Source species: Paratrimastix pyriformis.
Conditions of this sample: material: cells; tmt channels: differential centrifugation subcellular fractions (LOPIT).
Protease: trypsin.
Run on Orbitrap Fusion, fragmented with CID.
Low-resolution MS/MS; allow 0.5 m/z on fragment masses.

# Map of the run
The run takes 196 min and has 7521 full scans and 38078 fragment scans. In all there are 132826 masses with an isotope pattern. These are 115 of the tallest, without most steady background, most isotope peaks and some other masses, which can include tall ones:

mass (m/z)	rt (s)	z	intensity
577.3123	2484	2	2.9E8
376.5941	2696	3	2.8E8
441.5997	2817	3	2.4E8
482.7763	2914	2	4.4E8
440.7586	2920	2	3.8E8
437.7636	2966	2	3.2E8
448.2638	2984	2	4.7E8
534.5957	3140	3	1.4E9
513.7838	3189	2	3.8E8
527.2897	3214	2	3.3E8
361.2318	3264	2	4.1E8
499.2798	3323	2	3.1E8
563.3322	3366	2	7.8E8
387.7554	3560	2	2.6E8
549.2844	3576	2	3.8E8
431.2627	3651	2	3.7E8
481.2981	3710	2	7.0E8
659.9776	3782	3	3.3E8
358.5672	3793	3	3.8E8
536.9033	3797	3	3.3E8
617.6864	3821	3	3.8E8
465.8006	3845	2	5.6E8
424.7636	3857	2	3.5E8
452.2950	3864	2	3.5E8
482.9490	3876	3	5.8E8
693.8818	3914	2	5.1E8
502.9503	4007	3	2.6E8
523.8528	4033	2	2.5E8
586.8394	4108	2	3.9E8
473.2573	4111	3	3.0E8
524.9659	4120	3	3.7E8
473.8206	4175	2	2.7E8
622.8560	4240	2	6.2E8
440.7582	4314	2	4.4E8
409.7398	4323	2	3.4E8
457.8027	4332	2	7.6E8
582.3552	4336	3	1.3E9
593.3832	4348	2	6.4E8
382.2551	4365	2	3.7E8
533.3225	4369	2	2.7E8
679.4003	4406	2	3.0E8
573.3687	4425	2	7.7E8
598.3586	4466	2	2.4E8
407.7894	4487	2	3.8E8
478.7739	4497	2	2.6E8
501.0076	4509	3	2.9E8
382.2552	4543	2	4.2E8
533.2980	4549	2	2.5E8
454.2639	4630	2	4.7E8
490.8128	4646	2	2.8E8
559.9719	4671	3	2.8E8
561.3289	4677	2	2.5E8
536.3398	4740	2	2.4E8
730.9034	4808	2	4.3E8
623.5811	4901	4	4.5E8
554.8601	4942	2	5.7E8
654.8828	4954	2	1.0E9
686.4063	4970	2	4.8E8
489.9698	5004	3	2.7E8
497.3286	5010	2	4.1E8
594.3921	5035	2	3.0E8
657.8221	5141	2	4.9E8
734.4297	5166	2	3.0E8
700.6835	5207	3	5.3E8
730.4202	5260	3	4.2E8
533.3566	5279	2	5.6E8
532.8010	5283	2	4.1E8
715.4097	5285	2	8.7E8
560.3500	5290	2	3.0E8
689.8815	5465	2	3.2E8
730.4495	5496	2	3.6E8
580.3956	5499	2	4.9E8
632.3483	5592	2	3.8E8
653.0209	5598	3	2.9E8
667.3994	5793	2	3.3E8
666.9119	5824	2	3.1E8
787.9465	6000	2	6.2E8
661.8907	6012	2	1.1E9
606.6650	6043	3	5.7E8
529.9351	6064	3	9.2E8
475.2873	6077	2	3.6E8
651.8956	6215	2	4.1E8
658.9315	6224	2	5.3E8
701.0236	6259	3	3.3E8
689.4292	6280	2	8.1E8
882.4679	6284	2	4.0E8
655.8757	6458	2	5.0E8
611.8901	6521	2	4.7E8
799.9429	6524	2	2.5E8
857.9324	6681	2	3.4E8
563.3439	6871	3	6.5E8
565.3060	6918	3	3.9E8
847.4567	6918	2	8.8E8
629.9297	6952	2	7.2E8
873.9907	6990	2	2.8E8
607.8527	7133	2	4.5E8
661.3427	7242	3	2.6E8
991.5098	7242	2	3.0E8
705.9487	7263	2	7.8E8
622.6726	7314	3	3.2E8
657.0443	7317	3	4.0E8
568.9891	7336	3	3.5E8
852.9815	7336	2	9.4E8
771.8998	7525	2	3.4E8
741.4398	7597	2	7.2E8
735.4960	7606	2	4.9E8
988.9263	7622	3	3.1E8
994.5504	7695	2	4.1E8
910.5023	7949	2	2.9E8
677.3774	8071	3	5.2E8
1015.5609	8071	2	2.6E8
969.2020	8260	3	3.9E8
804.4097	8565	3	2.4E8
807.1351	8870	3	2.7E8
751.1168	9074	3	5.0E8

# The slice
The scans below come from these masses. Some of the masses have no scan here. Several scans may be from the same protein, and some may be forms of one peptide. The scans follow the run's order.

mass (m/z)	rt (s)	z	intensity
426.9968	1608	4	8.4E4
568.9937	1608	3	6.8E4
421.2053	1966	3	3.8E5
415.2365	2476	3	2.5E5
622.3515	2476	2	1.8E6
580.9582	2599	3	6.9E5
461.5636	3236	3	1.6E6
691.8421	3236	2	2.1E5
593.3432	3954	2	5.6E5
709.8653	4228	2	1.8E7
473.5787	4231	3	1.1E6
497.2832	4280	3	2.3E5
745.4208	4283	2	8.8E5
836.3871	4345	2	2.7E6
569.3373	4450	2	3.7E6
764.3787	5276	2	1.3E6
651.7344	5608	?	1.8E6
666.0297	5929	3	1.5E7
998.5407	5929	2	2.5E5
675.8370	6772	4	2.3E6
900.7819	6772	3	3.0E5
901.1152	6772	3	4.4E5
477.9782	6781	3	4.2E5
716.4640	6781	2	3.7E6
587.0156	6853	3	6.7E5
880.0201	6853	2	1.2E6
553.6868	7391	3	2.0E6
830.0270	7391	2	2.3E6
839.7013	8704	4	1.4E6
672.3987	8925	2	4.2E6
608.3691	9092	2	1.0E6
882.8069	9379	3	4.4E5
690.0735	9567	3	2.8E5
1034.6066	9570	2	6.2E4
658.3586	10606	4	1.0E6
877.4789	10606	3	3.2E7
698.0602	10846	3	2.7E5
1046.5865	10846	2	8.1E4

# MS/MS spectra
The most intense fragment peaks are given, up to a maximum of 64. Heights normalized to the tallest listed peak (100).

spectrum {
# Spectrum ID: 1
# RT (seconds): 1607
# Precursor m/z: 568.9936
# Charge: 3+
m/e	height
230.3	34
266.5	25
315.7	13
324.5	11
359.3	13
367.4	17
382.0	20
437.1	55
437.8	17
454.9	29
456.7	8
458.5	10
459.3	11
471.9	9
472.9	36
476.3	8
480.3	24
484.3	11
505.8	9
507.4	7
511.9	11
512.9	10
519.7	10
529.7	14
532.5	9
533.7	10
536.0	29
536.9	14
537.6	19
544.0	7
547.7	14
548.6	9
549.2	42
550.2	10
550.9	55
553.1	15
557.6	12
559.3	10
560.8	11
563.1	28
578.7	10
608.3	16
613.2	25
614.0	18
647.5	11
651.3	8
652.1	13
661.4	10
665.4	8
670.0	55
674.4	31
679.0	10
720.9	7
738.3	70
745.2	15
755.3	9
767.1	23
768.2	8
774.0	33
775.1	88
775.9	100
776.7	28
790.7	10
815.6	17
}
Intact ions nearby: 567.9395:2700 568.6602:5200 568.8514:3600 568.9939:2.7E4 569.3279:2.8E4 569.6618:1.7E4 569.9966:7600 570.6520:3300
Labelled peaks:
- 532.5: y2
- 647.5: y3
- 549.2: y7(2+)
- 613.2: y8(2+)
- 670.0: y9(2+)
- 367.4: b1
- 480.3: b2
- 608.3: b3
- 437.1: b5(2+)
- 472.9: b6(2+)
- 665.4: b9(2+)
- 563.1: parent-H2O(3+)
Rank 1: [+229.1629]-HLQHQANDRK[+229.1629], 99%
Protein: U3 small nucleolar RNA-associated protein 7 (PAPYR_2319, A0ABQ8USG7)

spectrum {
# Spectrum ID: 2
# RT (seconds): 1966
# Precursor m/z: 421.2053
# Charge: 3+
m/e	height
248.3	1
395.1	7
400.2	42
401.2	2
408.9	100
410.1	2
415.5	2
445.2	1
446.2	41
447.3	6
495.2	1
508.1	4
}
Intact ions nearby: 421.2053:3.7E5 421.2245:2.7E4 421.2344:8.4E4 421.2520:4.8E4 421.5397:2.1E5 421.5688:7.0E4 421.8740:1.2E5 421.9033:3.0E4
Labelled peaks: nothing assigned
Rank 1: unknown

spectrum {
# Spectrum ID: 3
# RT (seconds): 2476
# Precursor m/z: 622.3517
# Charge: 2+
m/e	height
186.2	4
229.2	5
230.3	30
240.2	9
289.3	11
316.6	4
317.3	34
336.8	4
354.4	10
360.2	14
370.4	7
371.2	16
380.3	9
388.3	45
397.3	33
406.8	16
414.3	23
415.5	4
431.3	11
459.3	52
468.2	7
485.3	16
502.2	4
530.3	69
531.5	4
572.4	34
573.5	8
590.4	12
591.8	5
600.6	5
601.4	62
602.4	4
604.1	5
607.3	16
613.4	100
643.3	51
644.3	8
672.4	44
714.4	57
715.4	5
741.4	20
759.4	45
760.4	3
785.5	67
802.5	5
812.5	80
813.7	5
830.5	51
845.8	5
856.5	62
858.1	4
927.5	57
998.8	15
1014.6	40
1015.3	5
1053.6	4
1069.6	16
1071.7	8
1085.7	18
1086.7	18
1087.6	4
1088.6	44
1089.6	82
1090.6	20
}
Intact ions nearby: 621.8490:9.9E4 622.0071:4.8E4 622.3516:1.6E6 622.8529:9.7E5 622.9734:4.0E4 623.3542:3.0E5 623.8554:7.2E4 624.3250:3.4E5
Labelled peaks:
- 414.3: y4
- 485.3: y5
- 572.4: y6
- 643.3: y7
- 714.4: y8
- 785.5: y9
- 856.5: y10
- 927.5: y11
- 388.3: b2
- 459.3: b3
- 530.3: b4
- 601.4: b5
- 672.4: b6
- 759.4: b7
- 830.5: b8
- 1069.6: b11
- 229.2: y2-NH3
- 397.3: y4-NH3
- 468.2: y5-NH3
- 370.4: b2-H2O
- 371.2: b2-NH3
- 741.4: b7-H2O
- 812.5: b8-H2O
- 289.3: a1
- 360.2: a2
- 431.3: a3
- 802.5: a8
- 317.3: y3 or b1
- 613.4: parent-H2O(2+)
- 602.4: b5 iso1
- 644.3: y7 iso1
- 715.4: y8 iso1
- 760.4: b7 iso1
Rank 1: [+229.1629]-SAAAAASAPAAR, 99%
Protein: U3 small nucleolar RNA-associated protein 7 (PAPYR_2319, A0ABQ8USG7)

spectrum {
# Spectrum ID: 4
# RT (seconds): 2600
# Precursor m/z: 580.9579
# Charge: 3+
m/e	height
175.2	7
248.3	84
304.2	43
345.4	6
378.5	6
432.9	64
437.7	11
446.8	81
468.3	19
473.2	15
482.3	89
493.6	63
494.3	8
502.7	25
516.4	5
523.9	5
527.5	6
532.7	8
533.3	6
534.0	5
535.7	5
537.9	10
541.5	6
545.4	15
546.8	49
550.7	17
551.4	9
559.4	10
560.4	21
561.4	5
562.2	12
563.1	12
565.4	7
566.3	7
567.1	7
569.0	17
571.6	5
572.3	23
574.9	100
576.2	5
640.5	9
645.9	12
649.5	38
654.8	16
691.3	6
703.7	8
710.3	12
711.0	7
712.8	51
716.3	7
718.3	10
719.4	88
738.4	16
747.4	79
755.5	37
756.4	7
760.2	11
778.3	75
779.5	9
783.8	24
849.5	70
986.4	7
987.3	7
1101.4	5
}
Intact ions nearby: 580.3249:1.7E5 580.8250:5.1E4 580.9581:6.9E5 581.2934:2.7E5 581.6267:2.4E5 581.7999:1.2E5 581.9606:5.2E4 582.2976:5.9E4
Labelled peaks:
- 175.2: y1
- 304.2: y2
- 432.9: y3
- 562.2: y4
- 649.5: y5
- 778.3: y6
- 849.5: y7
- 986.4: y8
- 493.6: y8(2+)
- 1101.4: y9
- 551.4: y9(2+)
- 527.5: b3
- 640.5: b4
- 755.5: b5
- 446.8: b6(2+)
- 482.3: b7(2+)
- 546.8: b8(2+)
- 654.8: b10(2+)
- 719.4: b11(2+)
- 783.8: b12(2+)
- 473.2: b7-H2O(2+)
- 537.9: b8-H2O(2+)
- 645.9: b10-H2O(2+)
- 574.9: parent-H2O(3+)
- 756.4: b5 iso1
- 779.5: y6 iso1
Rank 1: [+229.1629]-PSILDHAESEEER, 99%
Protein: Adenosylhomocysteinase (PAPYR_7721, A0ABQ8UEP3)

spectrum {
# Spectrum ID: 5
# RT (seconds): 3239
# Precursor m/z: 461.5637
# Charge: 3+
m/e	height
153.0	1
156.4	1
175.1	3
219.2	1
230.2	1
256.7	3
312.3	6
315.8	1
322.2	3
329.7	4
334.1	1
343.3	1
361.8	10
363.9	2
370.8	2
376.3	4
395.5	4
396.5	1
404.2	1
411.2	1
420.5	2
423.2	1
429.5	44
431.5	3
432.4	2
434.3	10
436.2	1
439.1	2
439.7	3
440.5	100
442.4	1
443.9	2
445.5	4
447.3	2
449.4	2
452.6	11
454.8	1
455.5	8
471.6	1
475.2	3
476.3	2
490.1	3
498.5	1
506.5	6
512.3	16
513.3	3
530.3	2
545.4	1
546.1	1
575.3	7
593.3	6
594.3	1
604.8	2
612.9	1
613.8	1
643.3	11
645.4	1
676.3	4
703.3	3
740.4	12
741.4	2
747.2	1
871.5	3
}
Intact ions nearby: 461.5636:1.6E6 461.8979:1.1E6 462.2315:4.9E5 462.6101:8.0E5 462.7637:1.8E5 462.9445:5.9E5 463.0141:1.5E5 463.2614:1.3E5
Labelled peaks:
- 175.1: y1
- 312.3: y2
- 512.3: y4
- 256.7: y4(2+)
- 643.3: y5
- 322.2: y5(2+)
- 593.3: b3
- 740.4: b4
- 871.5: b5
- 604.8: b8(2+)
- 575.3: b3-H2O
- 361.8: b4-H2O(2+)
- 455.5: parent-H2O(3+)
- 513.3: y4 iso1
- 594.3: b3 iso1
- 741.4: b4 iso1
Rank 1: [+229.1629]-LYSM[+15.9949]MAEHR, 99%
Protein: Adenosylhomocysteinase (PAPYR_7721, A0ABQ8UEP3)

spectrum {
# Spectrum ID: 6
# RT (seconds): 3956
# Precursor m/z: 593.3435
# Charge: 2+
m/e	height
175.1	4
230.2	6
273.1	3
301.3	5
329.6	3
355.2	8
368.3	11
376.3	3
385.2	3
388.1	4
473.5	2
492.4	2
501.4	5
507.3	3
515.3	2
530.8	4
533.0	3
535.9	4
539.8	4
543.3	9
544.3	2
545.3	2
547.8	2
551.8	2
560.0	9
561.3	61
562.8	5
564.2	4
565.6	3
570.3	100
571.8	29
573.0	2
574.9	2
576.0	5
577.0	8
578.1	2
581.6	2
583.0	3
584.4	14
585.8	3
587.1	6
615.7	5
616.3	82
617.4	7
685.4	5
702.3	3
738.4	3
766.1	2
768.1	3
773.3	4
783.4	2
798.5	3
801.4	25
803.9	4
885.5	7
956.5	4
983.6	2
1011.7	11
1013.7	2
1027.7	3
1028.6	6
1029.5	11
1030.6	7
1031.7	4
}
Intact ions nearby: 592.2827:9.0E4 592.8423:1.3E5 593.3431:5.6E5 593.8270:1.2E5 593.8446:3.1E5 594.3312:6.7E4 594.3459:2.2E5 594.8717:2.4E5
Labelled peaks:
- 175.1: y1
- 385.2: y3
- 570.3: y5
- 685.4: y6
- 798.5: y7
- 885.5: y8
- 301.3: b1
- 501.4: b3
- 616.3: b4
- 801.4: b6
- 1011.7: b8
- 368.3: y3-NH3
- 783.4: b6-H2O
- 983.6: a8
- 584.4: parent-H2O(2+)
- 617.4: b4 iso1
Rank 1: [+229.1629]-ASLN[+0.9840]GQPLR, 99%
Protein: Uncharacterized protein (PAPYR_12269, A0ABQ8U244)

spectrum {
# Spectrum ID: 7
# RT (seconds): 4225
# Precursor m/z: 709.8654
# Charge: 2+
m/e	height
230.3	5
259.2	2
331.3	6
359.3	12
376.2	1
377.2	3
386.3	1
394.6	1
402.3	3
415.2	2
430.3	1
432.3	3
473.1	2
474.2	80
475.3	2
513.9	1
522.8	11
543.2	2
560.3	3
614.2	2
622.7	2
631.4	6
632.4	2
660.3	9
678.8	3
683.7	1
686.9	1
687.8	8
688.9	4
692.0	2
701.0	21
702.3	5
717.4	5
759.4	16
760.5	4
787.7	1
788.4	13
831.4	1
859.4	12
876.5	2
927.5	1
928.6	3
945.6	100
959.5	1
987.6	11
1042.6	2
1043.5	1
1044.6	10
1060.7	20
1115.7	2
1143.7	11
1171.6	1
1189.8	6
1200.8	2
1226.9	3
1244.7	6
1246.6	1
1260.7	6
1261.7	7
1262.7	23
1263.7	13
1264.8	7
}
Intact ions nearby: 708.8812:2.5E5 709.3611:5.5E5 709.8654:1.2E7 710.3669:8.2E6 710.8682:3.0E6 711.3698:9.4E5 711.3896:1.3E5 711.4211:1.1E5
Labelled peaks:
- 432.3: y4
- 560.3: y5
- 631.4: y6
- 702.3: y7
- 759.4: y8
- 945.6: y9
- 1060.7: y10
- 359.3: b1
- 474.2: b2
- 660.3: b3
- 717.4: b4
- 788.4: b5
- 859.4: b6
- 987.6: b7
- 1044.6: b8
- 1143.7: b9
- 1244.7: b10
- 259.2: y2-NH3
- 928.6: y9-NH3
- 1042.6: y10-H2O
- 331.3: a1
- 701.0: parent-H2O(2+)
- 475.3: b2 iso1
Rank 1: [+229.1629]-EDWGAAQGVTR, 99%
Protein: Uncharacterized protein (PAPYR_12269, A0ABQ8U244)

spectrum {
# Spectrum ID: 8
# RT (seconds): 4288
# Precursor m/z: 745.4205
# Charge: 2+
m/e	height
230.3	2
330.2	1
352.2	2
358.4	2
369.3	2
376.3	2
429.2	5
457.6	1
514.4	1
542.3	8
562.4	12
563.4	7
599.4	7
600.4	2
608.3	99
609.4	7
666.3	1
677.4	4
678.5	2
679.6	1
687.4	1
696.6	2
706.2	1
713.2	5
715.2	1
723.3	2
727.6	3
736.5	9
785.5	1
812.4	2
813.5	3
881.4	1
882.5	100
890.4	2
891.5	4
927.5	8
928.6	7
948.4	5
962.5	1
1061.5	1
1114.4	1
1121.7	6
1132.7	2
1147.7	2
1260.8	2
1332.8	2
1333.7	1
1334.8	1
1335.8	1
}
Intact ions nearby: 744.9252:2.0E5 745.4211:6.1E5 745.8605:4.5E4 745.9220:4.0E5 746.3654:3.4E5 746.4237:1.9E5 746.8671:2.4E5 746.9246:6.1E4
Labelled peaks:
- 369.3: y3
- 608.3: y6
- 891.5: y9
- 948.4: y10
- 429.2: b3
- 542.3: b4
- 599.4: b5
- 882.5: b8
- 1121.7: b11
- 736.5: parent-H2O(2+)
- 600.4: b5 iso1
- 609.4: y6 iso1
Rank 1: [+229.1629]-GAALGPADPAAPPR, 99%
Protein: Uncharacterized protein (PAPYR_2600, A0ABQ8UQL9)

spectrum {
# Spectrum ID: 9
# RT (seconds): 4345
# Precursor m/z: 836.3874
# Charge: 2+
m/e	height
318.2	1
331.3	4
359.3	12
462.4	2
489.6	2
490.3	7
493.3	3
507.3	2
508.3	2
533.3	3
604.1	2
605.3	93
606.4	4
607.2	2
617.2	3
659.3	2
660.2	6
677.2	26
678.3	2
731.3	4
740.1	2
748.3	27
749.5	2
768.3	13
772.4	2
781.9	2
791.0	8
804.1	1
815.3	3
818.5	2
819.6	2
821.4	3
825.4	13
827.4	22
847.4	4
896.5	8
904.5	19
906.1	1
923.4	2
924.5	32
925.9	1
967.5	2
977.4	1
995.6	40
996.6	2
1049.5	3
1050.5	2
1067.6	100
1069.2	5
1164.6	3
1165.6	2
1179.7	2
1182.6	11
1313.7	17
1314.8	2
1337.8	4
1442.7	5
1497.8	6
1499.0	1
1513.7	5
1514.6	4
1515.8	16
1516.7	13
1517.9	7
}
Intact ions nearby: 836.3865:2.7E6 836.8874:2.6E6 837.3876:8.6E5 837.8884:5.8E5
Labelled peaks:
- 493.3: y4
- 677.2: y6
- 748.3: y7
- 847.4: y8
- 904.5: y9
- 1067.6: y10
- 1182.6: y11
- 1313.7: y12
- 359.3: b1
- 490.3: b2
- 605.3: b3
- 768.3: b4
- 825.4: b5
- 924.5: b6
- 995.6: b7
- 1179.7: b9
- 1337.8: b11
- 1497.8: b12
- 318.2: y2-NH3
- 659.3: y6-H2O
- 660.2: y6-NH3
- 731.3: y7-NH3
- 1049.5: y10-H2O
- 1164.6: y11-H2O
- 331.3: a1
- 896.5: a6
- 967.5: a7
- 827.4: parent-H2O(2+)
- 606.4: b3 iso1
- 678.3: y6 iso1
- 749.5: y7 iso1
- 996.6: b7 iso1
- 1314.8: y12 iso1
- 1499.0: b12 iso1
Rank 1: [+229.1629]-EMDYGVAPSSAC[+57.0215]R, 99%
Protein: Uncharacterized protein (PAPYR_12269, A0ABQ8U244)

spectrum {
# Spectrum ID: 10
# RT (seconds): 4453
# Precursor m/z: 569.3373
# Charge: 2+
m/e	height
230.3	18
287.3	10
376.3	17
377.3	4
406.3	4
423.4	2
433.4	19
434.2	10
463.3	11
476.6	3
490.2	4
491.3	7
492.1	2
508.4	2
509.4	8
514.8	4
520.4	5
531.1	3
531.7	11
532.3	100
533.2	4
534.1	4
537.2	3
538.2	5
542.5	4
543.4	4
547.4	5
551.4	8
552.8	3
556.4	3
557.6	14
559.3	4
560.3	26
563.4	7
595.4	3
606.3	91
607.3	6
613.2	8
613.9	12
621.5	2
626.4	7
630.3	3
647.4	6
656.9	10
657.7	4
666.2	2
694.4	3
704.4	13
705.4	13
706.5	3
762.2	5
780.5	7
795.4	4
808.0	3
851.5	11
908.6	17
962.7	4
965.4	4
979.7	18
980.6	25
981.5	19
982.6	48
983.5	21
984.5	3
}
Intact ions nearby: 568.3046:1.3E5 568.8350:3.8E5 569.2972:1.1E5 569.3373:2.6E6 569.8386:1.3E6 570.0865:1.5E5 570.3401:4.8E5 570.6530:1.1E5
Labelled peaks:
- 376.3: y1
- 433.4: y2
- 532.3: y3
- 647.4: y4
- 704.4: y5
- 851.5: y6
- 287.3: b1
- 491.3: b3
- 606.3: b4
- 705.4: b5
- 630.3: y4-NH3
- 406.3: a2
- 463.3: a3
- 560.3: parent-H2O(2+)
- 377.3: y1 iso1
- 492.1: b3 iso1
- 533.2: y3 iso1
- 607.3: b4 iso1
- 706.5: b5 iso1
Rank 1: [+229.1629]-GFGDVGK[+229.1629], 99%
Protein: Adenosylhomocysteinase (PAPYR_7721, A0ABQ8UEP3)

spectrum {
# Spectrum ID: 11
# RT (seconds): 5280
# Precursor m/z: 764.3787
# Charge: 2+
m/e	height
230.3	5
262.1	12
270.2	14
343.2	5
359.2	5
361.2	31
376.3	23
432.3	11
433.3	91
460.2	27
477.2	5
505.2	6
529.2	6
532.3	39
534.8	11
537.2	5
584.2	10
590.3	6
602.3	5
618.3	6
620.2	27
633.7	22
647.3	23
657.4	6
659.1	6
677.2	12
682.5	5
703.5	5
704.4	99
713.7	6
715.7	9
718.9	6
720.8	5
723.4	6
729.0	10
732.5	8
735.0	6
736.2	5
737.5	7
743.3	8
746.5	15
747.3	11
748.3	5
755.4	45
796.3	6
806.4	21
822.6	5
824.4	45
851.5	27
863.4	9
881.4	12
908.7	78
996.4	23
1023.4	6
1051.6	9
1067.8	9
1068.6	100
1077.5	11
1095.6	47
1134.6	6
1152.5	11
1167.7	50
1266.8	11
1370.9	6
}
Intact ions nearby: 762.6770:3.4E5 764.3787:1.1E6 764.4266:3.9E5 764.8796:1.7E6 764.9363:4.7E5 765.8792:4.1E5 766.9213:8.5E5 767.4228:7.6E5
Compared with scan 10, this peptide measures about 390.08 Da heavier. Recurring here: scan 10's y1, y2, y3, y4, y5 and y6. Moved by the same mass: scan 10's b1 to 677.2 (b6 here), b3 to 881.4 (b8 here), b4 to 996.4 (b9 here), b5 to 1095.6 (b10 here).
Labelled peaks:
- 376.3: y1
- 433.3: y2
- 532.3: y3
- 647.3: y4
- 704.4: y5
- 851.5: y6
- 908.7: y7
- 1068.6: y8
- 534.8: y8(2+)
- 1167.7: y9
- 584.2: y9(2+)
- 1266.8: y10
- 633.7: y10(2+)
- 262.1: b2
- 361.2: b3
- 460.2: b4
- 620.2: b5
- 677.2: b6
- 824.4: b7
- 881.4: b8
- 996.4: b9
- 1095.6: b10
- 1152.5: b11
- 359.2: y1-NH3
- 343.2: b3-H2O
- 602.3: b5-H2O
- 806.4: b7-H2O
- 863.4: b8-H2O
- 1077.5: b10-H2O
- 1134.6: b11-H2O
- 432.3: a4
- 796.3: a7
- 755.4: parent-H2O(2+)
Rank 1: TC[+57.0215]VVC[+57.0215]GFGDVGK[+229.1629], 99%
Protein: Adenosylhomocysteinase (PAPYR_7721, A0ABQ8UEP3)

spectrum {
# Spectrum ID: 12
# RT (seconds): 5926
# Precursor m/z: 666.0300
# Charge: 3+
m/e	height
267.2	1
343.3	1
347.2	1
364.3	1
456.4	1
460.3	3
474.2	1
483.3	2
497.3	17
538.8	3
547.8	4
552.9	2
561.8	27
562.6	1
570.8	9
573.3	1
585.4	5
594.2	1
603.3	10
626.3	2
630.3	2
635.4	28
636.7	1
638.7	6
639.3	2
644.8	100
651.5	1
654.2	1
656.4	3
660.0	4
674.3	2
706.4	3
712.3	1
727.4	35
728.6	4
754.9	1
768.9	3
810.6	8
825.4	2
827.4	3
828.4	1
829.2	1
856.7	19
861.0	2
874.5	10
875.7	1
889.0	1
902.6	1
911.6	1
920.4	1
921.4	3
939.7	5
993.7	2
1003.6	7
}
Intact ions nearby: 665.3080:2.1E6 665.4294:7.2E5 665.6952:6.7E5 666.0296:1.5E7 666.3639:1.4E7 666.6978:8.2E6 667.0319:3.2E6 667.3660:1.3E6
Labelled peaks:
- 460.3: y4
- 630.3: y6
- 874.5: y8
- 1003.6: y9
- 570.8: y10(2+)
- 706.4: y13(2+)
- 827.4: y15(2+)
- 585.4: b3
- 656.4: b4
- 856.7: b6
- 497.3: b7(2+)
- 768.9: b12(2+)
- 825.4: b13(2+)
- 861.0: b14(2+)
- 561.8: b8(2+) or y10-H2O(2+)
- 635.4: y11(2+) or b9(2+)
- 727.4: y7 or b5
- 875.7: y8 iso1
Rank 1: [+229.1629]-LIEAAEHEM[+15.9949]PGLLATR, 99%
Protein: Adenosylhomocysteinase (PAPYR_7721, A0ABQ8UEP3)

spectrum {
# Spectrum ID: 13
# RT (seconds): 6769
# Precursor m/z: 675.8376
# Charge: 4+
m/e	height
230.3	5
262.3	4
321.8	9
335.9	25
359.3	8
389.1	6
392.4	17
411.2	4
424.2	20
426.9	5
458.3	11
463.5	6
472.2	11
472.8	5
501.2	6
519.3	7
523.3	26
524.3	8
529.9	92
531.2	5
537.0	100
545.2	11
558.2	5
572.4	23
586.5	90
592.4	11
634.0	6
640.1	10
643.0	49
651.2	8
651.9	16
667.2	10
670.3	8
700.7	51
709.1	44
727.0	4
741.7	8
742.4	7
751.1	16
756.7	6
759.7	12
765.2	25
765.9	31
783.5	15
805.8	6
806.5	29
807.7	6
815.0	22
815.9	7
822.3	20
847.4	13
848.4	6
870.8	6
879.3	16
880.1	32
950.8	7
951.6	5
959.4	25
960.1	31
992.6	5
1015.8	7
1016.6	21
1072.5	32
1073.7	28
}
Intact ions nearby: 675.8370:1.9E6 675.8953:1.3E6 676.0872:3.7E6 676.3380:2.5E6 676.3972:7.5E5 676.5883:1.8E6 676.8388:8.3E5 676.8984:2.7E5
Labelled peaks:
- 411.2: y3
- 558.2: y4
- 847.4: y6
- 1072.5: y8
- 537.0: y8(2+)
- 651.2: y10(2+)
- 709.1: y11(2+)
- 765.2: y12(2+)
- 822.3: y13(2+)
- 879.3: y14(2+)
- 959.4: y15(2+)
- 640.1: y15(3+)
- 759.7: y18(3+)
- 424.2: b2
- 523.3: b3
- 262.3: b3(2+)
- 335.9: b4(2+)
- 783.5: b5
- 392.4: b5(2+)
- 472.2: b6(2+)
- 529.9: b7(2+)
- 586.5: b8(2+)
- 643.0: b9(2+)
- 700.7: b10(2+)
- 751.1: b11(2+)
- 815.0: b12(2+)
- 524.3: b3 iso1
- 848.4: y6 iso1
Rank 1: [+229.1629]-GHVFLC[+57.0215]DLIDTQPQC[+57.0215]EFHVR, 99%
Protein: U3 small nucleolar RNA-associated protein 7 (PAPYR_2319, A0ABQ8USG7)

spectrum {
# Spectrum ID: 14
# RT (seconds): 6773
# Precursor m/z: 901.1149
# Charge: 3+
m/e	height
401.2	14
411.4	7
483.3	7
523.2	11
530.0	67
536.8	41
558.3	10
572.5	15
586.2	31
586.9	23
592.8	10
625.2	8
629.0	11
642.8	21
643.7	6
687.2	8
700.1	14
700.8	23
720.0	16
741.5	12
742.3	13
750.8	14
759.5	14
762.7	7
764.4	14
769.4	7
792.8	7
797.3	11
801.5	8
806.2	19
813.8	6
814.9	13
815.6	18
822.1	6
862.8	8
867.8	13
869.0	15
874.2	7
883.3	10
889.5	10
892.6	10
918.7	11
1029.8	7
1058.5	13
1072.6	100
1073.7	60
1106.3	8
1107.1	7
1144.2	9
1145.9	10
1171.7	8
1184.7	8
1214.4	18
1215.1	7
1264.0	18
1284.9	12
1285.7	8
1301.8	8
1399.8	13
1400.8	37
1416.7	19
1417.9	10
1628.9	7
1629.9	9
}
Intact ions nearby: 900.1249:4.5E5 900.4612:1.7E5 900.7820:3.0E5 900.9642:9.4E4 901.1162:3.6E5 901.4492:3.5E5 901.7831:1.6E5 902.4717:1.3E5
Labelled peaks:
- 411.4: y3
- 558.3: y4
- 687.2: y5
- 1072.6: y8
- 536.8: y8(2+)
- 1301.8: y10
- 1416.7: y11
- 822.1: y13(2+)
- 523.2: b3
- 1058.5: b7
- 530.0: b7(2+)
- 1171.7: b8
- 586.2: b8(2+)
- 1284.9: b9
- 1399.8: b10
- 700.8: b10(2+)
- 750.8: b11(2+)
- 1628.9: b12
- 814.9: b12(2+)
- 1145.9: b17(2+)
- 1214.4: b18(2+)
- 1264.0: b19(2+)
- 806.2: b12-H2O(2+)
- 918.7: b14-H2O(2+)
- 1073.7: y8 iso1
- 1285.7: b9 iso1
- 1417.9: y11 iso1
Rank 1: [+229.1629]-GHVFLC[+57.0215]DLIDTQPQC[+57.0215]EFHVR via the M+1 peak, 99%
Protein: U3 small nucleolar RNA-associated protein 7 (PAPYR_2319, A0ABQ8USG7)

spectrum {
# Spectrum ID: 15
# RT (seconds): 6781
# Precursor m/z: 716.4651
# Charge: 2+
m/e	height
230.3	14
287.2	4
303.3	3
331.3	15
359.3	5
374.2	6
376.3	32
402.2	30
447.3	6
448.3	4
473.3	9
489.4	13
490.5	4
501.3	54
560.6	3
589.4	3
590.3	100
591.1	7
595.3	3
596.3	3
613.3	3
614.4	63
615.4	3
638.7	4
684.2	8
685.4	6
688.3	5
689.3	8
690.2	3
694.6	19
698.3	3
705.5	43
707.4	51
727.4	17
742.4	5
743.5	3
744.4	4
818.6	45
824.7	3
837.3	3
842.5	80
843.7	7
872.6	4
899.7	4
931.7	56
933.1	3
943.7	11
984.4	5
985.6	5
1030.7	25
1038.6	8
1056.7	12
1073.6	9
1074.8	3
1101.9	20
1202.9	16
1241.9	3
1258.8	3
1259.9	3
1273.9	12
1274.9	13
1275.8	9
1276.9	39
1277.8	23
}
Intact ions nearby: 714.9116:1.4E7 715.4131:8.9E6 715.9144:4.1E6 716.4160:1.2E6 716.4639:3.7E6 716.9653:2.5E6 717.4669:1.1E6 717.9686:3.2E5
Labelled peaks:
- 376.3: y1
- 489.4: y2
- 590.3: y3
- 705.5: y4
- 818.6: y5
- 931.7: y6
- 1030.7: y7
- 1101.9: y8
- 331.3: b1
- 402.2: b2
- 501.3: b3
- 614.4: b4
- 727.4: b5
- 842.5: b6
- 943.7: b7
- 1056.7: b8
- 359.3: y1-NH3
- 596.3: b4-H2O
- 1038.6: b8-H2O
- 303.3: a1
- 374.2: a2
- 473.3: a3
- 707.4: parent-H2O(2+)
- 490.5: y2 iso1
- 615.4: b4 iso1
- 843.7: b6 iso1
Rank 1: [+229.1629]-TAVLIDTLK[+229.1629], 99%
Protein: Adenosylhomocysteinase (PAPYR_7721, A0ABQ8UEP3)

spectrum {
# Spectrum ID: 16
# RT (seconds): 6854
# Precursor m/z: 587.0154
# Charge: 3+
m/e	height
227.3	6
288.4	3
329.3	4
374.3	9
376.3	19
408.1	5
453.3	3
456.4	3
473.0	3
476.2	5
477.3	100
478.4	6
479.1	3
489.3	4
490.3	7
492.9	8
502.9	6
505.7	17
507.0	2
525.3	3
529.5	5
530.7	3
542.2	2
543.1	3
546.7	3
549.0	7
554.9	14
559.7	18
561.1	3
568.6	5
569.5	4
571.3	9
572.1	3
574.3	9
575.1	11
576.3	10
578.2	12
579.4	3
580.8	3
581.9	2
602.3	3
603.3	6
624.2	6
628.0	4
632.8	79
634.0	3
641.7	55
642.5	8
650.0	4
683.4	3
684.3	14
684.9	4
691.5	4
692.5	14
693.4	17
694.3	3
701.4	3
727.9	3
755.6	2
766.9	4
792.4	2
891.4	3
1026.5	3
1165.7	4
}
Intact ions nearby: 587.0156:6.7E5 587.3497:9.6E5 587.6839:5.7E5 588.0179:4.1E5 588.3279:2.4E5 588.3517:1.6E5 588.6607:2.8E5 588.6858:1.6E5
Labelled peaks:
- 376.3: y1
- 477.3: y2
- 502.9: y7(2+)
- 559.7: y8(2+)
- 693.4: y11(2+)
- 766.9: y12(2+)
- 227.3: b2
- 374.3: b3
- 542.2: b5
- 755.6: b7
- 549.0: b10(2+)
- 692.5: b13(2+)
- 1165.7: b11-H2O
- 632.8: b12-H2O(2+)
- 641.7: b12(2+) or b6
- 478.4: y2 iso1
Rank 1: LLFPAVNVNQSVTK[+229.1629], 99%
Protein: Adenosylhomocysteinase (PAPYR_7721, A0ABQ8UEP3)

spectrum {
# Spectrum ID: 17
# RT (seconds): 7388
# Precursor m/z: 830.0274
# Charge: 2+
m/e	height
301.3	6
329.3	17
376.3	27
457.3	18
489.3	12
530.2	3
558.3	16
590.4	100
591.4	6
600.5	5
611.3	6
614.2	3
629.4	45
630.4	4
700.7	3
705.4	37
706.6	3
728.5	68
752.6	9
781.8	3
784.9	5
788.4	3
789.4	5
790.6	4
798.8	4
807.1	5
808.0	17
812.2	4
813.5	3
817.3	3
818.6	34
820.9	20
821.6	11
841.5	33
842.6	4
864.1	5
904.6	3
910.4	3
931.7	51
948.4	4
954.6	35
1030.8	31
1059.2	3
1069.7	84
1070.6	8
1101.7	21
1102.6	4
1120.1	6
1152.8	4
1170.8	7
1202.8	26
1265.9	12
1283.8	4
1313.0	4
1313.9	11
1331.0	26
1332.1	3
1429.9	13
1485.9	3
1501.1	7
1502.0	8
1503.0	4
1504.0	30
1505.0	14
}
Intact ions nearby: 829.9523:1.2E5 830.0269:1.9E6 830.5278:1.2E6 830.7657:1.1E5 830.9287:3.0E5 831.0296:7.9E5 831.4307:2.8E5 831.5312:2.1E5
Against scan 15, the neutral mass is about 227.12 Da heavier. Recurring here: that scan's y1, y2, y3, y4, y5, y6, y7 and y8. Moved by the same mass: scan 15's b1 to 558.3 (b3 here), b2 to 629.4 (b4 here), b3 to 728.5 (b5 here), b4 to 841.5 (b6 here), b5 to 954.6 (b7 here).
Labelled peaks:
- 376.3: y1
- 489.3: y2
- 590.4: y3
- 705.4: y4
- 818.6: y5
- 931.7: y6
- 1030.8: y7
- 1101.7: y8
- 1202.8: y9
- 1331.0: y10
- 329.3: b1
- 457.3: b2
- 558.3: b3
- 629.4: b4
- 728.5: b5
- 841.5: b6
- 954.6: b7
- 1069.7: b8
- 1170.8: b9
- 1283.8: b10
- 611.3: b4-H2O
- 1265.9: b10-H2O
- 301.3: a1
- 813.5: a6
- 820.9: parent-H2O(2+)
- 591.4: y3 iso1
- 630.4: b4 iso1
- 842.6: b6 iso1
- 1070.6: b8 iso1
- 1102.6: y8 iso1
- 1332.1: y10 iso1
Rank 1: [+229.1629]-VQTAVLIDTLK[+229.1629], 99%
Protein: Adenosylhomocysteinase (PAPYR_7721, A0ABQ8UEP3)

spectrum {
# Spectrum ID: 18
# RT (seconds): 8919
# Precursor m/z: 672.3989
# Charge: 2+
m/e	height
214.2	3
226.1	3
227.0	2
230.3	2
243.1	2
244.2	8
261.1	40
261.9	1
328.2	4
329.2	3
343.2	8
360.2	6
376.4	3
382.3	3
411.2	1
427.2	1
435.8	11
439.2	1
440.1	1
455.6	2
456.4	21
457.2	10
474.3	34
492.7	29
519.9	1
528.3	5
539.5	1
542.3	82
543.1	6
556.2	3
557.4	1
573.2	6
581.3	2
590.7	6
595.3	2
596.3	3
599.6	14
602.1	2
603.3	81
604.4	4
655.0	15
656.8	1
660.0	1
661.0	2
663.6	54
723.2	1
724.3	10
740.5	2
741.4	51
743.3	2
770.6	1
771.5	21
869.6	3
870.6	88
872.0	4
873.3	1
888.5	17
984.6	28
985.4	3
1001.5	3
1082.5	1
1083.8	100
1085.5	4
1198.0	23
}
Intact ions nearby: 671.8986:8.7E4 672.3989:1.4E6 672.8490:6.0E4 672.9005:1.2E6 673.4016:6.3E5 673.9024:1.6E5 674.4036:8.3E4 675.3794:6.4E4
Labelled peaks:
- 261.1: y2
- 360.2: y3
- 474.3: y4
- 573.2: y5
- 741.4: y7
- 888.5: y8
- 1001.5: y9
- 343.2: b1
- 456.4: b2
- 603.3: b3
- 771.5: b5
- 870.6: b6
- 1083.8: b8
- 243.1: y2-H2O
- 244.2: y2-NH3
- 556.2: y5-NH3
- 724.3: y7-NH3
- 984.6: b7 or y9-NH3
- 663.6: parent-H2O(2+)
- 604.4: b3 iso1
Rank 1: [+229.1629]-LLFPAVNVNQ, 99%
Protein: Adenosylhomocysteinase (PAPYR_7721, A0ABQ8UEP3)

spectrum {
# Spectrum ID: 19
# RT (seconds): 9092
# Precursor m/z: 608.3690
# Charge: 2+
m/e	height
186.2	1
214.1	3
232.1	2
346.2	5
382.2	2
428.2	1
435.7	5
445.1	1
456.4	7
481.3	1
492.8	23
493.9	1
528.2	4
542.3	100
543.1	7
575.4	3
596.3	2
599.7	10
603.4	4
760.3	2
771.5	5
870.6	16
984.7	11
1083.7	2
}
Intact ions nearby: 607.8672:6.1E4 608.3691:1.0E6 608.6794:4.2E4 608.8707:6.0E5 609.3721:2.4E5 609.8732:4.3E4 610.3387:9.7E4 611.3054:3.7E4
Compared with scan 18, the neutral mass is about 128.06 Da lighter. The peaks in common include that scan's b2, b3, b5, b6 and b8. Moved by the same mass: that scan's y3 to 232.1 (y2 here), y4 to 346.2 (y3 here), y8 to 760.3 (y7 here).
Labelled peaks:
- 232.1: y2
- 346.2: y3
- 760.3: y7
- 456.4: b2
- 603.4: b3
- 771.5: b5
- 870.6: b6
- 984.7: b7
- 1083.7: b8
- 214.1: y2-H2O
- 428.2: y4-NH3
- 596.3: y6-NH3
- 575.4: a3
- 599.7: parent-H2O(2+)
Rank 1: [+229.1629]-LLFPAVNVN, 99%
Protein: Adenosylhomocysteinase (PAPYR_7721, A0ABQ8UEP3)

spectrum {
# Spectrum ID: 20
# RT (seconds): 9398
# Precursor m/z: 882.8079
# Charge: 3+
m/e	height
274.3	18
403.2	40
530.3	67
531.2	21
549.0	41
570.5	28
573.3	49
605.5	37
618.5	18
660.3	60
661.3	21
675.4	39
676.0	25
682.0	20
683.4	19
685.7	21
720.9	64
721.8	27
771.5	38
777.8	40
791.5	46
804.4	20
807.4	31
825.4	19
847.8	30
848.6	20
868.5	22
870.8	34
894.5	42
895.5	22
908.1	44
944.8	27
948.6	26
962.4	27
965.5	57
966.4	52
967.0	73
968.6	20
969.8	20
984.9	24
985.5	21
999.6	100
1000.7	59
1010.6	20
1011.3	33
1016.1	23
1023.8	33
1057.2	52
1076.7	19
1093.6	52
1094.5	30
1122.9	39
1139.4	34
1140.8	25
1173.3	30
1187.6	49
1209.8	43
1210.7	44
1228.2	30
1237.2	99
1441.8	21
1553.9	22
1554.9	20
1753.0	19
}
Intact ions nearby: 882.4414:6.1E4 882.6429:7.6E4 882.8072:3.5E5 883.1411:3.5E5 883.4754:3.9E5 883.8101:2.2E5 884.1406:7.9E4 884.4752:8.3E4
Labelled peaks:
- 274.3: y2
- 403.2: y3
- 573.3: y5
- 660.3: y6
- 807.4: y7
- 894.5: y8
- 965.5: y9
- 1093.6: y10
- 771.5: b5
- 999.6: b7
- 1209.8: b9
- 720.9: b11(2+)
- 1553.9: b12
- 777.8: b12(2+)
- 1753.0: b14
- 1122.9: b19(2+)
- 1187.6: b20(2+)
- 948.6: y9-NH3
- 1057.2: b18-H2O(2+)
- 868.5: b14-H2O(2+) or b14-NH3(2+)
- 661.3: y6 iso1
- 895.5: y8 iso1
- 1000.7: b7 iso1
- 1094.5: y10 iso1
- 1554.9: b12 iso1
Rank 1: [+229.1629]-VIVTEIDPIC[+57.0215]ALQASM[+15.9949]SGLEVR, 99%
Protein: Adenosylhomocysteinase (PAPYR_7721, A0ABQ8UEP3)

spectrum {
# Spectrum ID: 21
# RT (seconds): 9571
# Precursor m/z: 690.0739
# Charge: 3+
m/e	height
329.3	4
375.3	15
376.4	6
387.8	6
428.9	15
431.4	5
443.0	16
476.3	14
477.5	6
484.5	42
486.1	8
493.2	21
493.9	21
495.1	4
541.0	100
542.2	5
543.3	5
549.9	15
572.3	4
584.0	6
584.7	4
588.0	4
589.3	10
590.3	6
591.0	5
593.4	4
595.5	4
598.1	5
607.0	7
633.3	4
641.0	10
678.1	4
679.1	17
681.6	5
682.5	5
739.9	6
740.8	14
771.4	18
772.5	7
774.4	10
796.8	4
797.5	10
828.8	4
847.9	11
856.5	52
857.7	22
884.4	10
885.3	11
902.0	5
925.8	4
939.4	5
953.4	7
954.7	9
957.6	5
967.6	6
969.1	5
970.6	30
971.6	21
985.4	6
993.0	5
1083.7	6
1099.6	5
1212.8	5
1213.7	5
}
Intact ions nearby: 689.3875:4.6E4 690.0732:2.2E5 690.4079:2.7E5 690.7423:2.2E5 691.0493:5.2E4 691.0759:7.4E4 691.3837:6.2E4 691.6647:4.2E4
Labelled peaks:
- 375.3: y3
- 476.3: y4
- 589.3: y5
- 856.5: y8
- 428.9: y8(2+)
- 970.6: y9
- 486.1: y9(2+)
- 1083.7: y10
- 771.4: b5
- 884.4: b6
- 443.0: b6(2+)
- 985.4: b7
- 549.9: b8(2+)
- 1212.8: b9
- 607.0: b9(2+)
- 740.8: b12(2+)
- 847.9: b14(2+)
- 967.6: b7-H2O
- 541.0: b8-H2O(2+)
- 493.2: b3-H2O or b7(2+)
- 477.5: y4 iso1
- 772.5: b5 iso1
- 857.7: y8 iso1
- 971.6: y9 iso1
Rank 1: [+229.1629]-IPAEMITLNPAVLTSLR, 99%
Protein: U3 small nucleolar RNA-associated protein 7 (PAPYR_2319, A0ABQ8USG7)

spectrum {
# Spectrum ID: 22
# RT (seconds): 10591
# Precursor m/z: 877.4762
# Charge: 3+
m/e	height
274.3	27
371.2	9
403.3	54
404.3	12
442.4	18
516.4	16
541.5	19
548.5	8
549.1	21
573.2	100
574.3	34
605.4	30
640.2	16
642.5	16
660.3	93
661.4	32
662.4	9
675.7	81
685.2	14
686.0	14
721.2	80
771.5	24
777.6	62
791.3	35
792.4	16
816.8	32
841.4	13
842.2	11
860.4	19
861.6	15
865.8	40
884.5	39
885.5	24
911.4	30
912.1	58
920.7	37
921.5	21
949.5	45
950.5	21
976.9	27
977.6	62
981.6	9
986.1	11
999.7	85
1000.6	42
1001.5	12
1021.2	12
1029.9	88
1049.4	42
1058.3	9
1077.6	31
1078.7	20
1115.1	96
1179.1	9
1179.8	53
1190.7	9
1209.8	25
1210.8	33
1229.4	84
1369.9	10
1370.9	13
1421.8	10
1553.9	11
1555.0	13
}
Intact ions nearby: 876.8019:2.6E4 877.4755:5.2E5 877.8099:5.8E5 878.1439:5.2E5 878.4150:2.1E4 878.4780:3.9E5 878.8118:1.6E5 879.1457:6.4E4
Compared with scan 20, the neutral mass is about 16.00 Da lighter. Recurring here: that scan's b9, b11(2+), b12, b12(2+), y2, y3, y5 and y6. Moved by the same mass, divided by the ion's charge: that scan's b20(2+) to 1179.1, y7 to 791.3, y9 to 949.5, y10 to 1077.6.
Labelled peaks:
- 274.3: y2
- 403.3: y3
- 516.4: y4
- 573.2: y5
- 660.3: y6
- 791.3: y7
- 949.5: y9
- 1077.6: y10
- 1190.7: y11
- 1421.8: y13
- 816.8: y15(2+)
- 442.4: b2
- 541.5: b3
- 642.5: b4
- 771.5: b5
- 884.5: b6
- 999.7: b7
- 1209.8: b9
- 1369.9: b10
- 721.2: b11(2+)
- 1553.9: b12
- 777.6: b12(2+)
- 841.4: b13(2+)
- 920.7: b15(2+)
- 1029.9: b17(2+)
- 1058.3: b18(2+)
- 1179.1: b20(2+)
- 860.4: y8-H2O
- 981.6: b7-H2O
- 976.9: b16-H2O(2+)
- 986.1: b16(2+) or y18-H2O(2+)
- 404.3: y3 iso1
- 574.3: y5 iso1
- 661.4: y6 iso1
- 792.4: y7 iso1
- 885.5: b6 iso1
- 950.5: y9 iso1
- 1000.6: b7 iso1
Rank 1: [+229.1629]-VIVTEIDPIC[+57.0215]ALQASMSGLEVR, 99%
Protein: Adenosylhomocysteinase (PAPYR_7721, A0ABQ8UEP3)

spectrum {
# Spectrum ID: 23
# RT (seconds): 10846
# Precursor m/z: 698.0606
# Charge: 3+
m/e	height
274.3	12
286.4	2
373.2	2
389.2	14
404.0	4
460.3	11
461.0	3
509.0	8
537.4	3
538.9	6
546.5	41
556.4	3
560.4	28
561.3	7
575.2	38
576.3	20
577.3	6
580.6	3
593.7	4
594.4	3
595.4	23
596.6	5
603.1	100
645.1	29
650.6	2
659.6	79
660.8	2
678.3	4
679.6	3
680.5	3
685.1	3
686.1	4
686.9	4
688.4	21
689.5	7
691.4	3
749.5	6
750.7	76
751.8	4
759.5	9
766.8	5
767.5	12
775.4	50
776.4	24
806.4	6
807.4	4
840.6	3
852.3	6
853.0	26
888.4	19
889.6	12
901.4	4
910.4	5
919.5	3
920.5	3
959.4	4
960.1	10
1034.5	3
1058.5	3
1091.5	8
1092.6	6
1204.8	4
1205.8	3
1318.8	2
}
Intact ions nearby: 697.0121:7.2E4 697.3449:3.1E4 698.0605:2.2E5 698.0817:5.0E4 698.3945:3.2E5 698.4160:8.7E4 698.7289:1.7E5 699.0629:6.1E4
Labelled peaks:
- 274.3: y2
- 389.2: y3
- 575.2: y4
- 688.4: y5
- 775.4: y6
- 888.4: y7
- 1058.5: y9
- 678.3: b4
- 749.5: b5
- 806.4: b6
- 919.5: b7
- 460.3: b7(2+)
- 1034.5: b8
- 1091.5: b9
- 546.5: b9(2+)
- 1204.8: b10
- 603.1: b10(2+)
- 659.6: b11(2+)
- 759.5: b13(2+)
- 509.0: b8-H2O(2+)
- 537.4: b9-H2O(2+)
- 750.7: b13-H2O(2+)
- 689.5: y5 iso1
- 776.4: y6 iso1
- 807.4: b6 iso1
- 889.6: y7 iso1
- 1092.6: b9 iso1
- 1205.8: b10 iso1
Rank 1: [+229.1629]-YLATAGLDGLLSIWDVR, 99%
Protein: U3 small nucleolar RNA-associated protein 7 (PAPYR_2319, A0ABQ8USG7)

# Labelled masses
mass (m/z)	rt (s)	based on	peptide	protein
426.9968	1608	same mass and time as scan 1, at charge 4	[+229.1629]-HLQHQANDRK[+229.1629]	U3 small nucleolar RNA-associated protein 7 (A0ABQ8USG7)
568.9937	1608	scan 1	[+229.1629]-HLQHQANDRK[+229.1629]	U3 small nucleolar RNA-associated protein 7 (A0ABQ8USG7)
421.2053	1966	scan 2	not assigned	-
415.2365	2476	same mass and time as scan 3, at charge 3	[+229.1629]-SAAAAASAPAAR	U3 small nucleolar RNA-associated protein 7 (A0ABQ8USG7)
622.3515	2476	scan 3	[+229.1629]-SAAAAASAPAAR	U3 small nucleolar RNA-associated protein 7 (A0ABQ8USG7)
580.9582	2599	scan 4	[+229.1629]-PSILDHAESEEER	Adenosylhomocysteinase (A0ABQ8UEP3)
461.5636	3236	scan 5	[+229.1629]-LYSM[+15.9949]MAEHR	Adenosylhomocysteinase (A0ABQ8UEP3)
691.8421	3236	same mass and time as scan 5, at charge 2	[+229.1629]-LYSM[+15.9949]MAEHR	Adenosylhomocysteinase (A0ABQ8UEP3)
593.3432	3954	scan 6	[+229.1629]-ASLN[+0.9840]GQPLR	Uncharacterized protein (A0ABQ8U244)
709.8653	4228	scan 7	[+229.1629]-EDWGAAQGVTR	Uncharacterized protein (A0ABQ8U244)
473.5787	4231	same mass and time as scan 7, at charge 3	[+229.1629]-EDWGAAQGVTR	Uncharacterized protein (A0ABQ8U244)
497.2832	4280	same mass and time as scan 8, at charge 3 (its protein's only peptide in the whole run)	[+229.1629]-GAALGPADPAAPPR	Uncharacterized protein (A0ABQ8UQL9) (rests on one peptide)
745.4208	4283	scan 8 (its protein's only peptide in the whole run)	[+229.1629]-GAALGPADPAAPPR	Uncharacterized protein (A0ABQ8UQL9) (rests on one peptide)
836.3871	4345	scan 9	[+229.1629]-EMDYGVAPSSAC[+57.0215]R	Uncharacterized protein (A0ABQ8U244)
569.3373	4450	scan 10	[+229.1629]-GFGDVGK[+229.1629]	Adenosylhomocysteinase (A0ABQ8UEP3)
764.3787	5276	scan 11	TC[+57.0215]VVC[+57.0215]GFGDVGK[+229.1629]	Adenosylhomocysteinase (A0ABQ8UEP3)
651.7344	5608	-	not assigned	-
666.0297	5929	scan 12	[+229.1629]-LIEAAEHEM[+15.9949]PGLLATR	Adenosylhomocysteinase (A0ABQ8UEP3)
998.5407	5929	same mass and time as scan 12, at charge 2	[+229.1629]-LIEAAEHEM[+15.9949]PGLLATR	Adenosylhomocysteinase (A0ABQ8UEP3)
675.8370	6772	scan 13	[+229.1629]-GHVFLC[+57.0215]DLIDTQPQC[+57.0215]EFHVR	U3 small nucleolar RNA-associated protein 7 (A0ABQ8USG7)
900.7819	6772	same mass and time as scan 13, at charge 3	[+229.1629]-GHVFLC[+57.0215]DLIDTQPQC[+57.0215]EFHVR	U3 small nucleolar RNA-associated protein 7 (A0ABQ8USG7)
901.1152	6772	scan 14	[+229.1629]-GHVFLC[+57.0215]DLIDTQPQC[+57.0215]EFHVR via the M+1 peak	U3 small nucleolar RNA-associated protein 7 (A0ABQ8USG7)
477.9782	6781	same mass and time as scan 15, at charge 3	[+229.1629]-TAVLIDTLK[+229.1629]	Adenosylhomocysteinase (A0ABQ8UEP3)
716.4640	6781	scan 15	[+229.1629]-TAVLIDTLK[+229.1629]	Adenosylhomocysteinase (A0ABQ8UEP3)
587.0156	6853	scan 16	LLFPAVNVNQSVTK[+229.1629]	Adenosylhomocysteinase (A0ABQ8UEP3)
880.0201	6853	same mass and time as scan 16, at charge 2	LLFPAVNVNQSVTK[+229.1629]	Adenosylhomocysteinase (A0ABQ8UEP3)
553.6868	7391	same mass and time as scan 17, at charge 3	[+229.1629]-VQTAVLIDTLK[+229.1629]	Adenosylhomocysteinase (A0ABQ8UEP3)
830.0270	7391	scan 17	[+229.1629]-VQTAVLIDTLK[+229.1629]	Adenosylhomocysteinase (A0ABQ8UEP3)
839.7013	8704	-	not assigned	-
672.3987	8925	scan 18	[+229.1629]-LLFPAVNVNQ	Adenosylhomocysteinase (A0ABQ8UEP3)
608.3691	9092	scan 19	[+229.1629]-LLFPAVNVN	Adenosylhomocysteinase (A0ABQ8UEP3)
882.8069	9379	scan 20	[+229.1629]-VIVTEIDPIC[+57.0215]ALQASM[+15.9949]SGLEVR	Adenosylhomocysteinase (A0ABQ8UEP3)
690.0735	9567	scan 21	[+229.1629]-IPAEMITLNPAVLTSLR	U3 small nucleolar RNA-associated protein 7 (A0ABQ8USG7)
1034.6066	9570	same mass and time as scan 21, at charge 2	[+229.1629]-IPAEMITLNPAVLTSLR	U3 small nucleolar RNA-associated protein 7 (A0ABQ8USG7)
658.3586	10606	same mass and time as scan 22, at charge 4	[+229.1629]-VIVTEIDPIC[+57.0215]ALQASMSGLEVR	Adenosylhomocysteinase (A0ABQ8UEP3)
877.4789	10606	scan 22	[+229.1629]-VIVTEIDPIC[+57.0215]ALQASMSGLEVR	Adenosylhomocysteinase (A0ABQ8UEP3)
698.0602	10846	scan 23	[+229.1629]-YLATAGLDGLLSIWDVR	U3 small nucleolar RNA-associated protein 7 (A0ABQ8USG7)
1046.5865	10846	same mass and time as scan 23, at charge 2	[+229.1629]-YLATAGLDGLLSIWDVR	U3 small nucleolar RNA-associated protein 7 (A0ABQ8USG7)

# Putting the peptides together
- Scans 1, 3, 13, 14, 21 and 23: 5 peptides of U3 small nucleolar RNA-associated protein 7 (PAPYR_2319, A0ABQ8USG7). These scans cover residues 134-153, 290-306, 438-454 and 466-487 of its 662 residues.
- Scans 4, 5, 10, 11, 12, 15, 16, 17, 18, 19, 20 and 22: 11 peptides of Adenosylhomocysteinase (PAPYR_7721, A0ABQ8UEP3). These scans cover residues 19-34, 56-66, 148-160, 198-220, 249-260 and 273-294 of its 466 residues.
- Scans 6, 7 and 9: 3 peptides of Uncharacterized protein (PAPYR_12269, A0ABQ8U244). These scans cover residues 27-35, 144-154 and 202-214 of its 324 residues.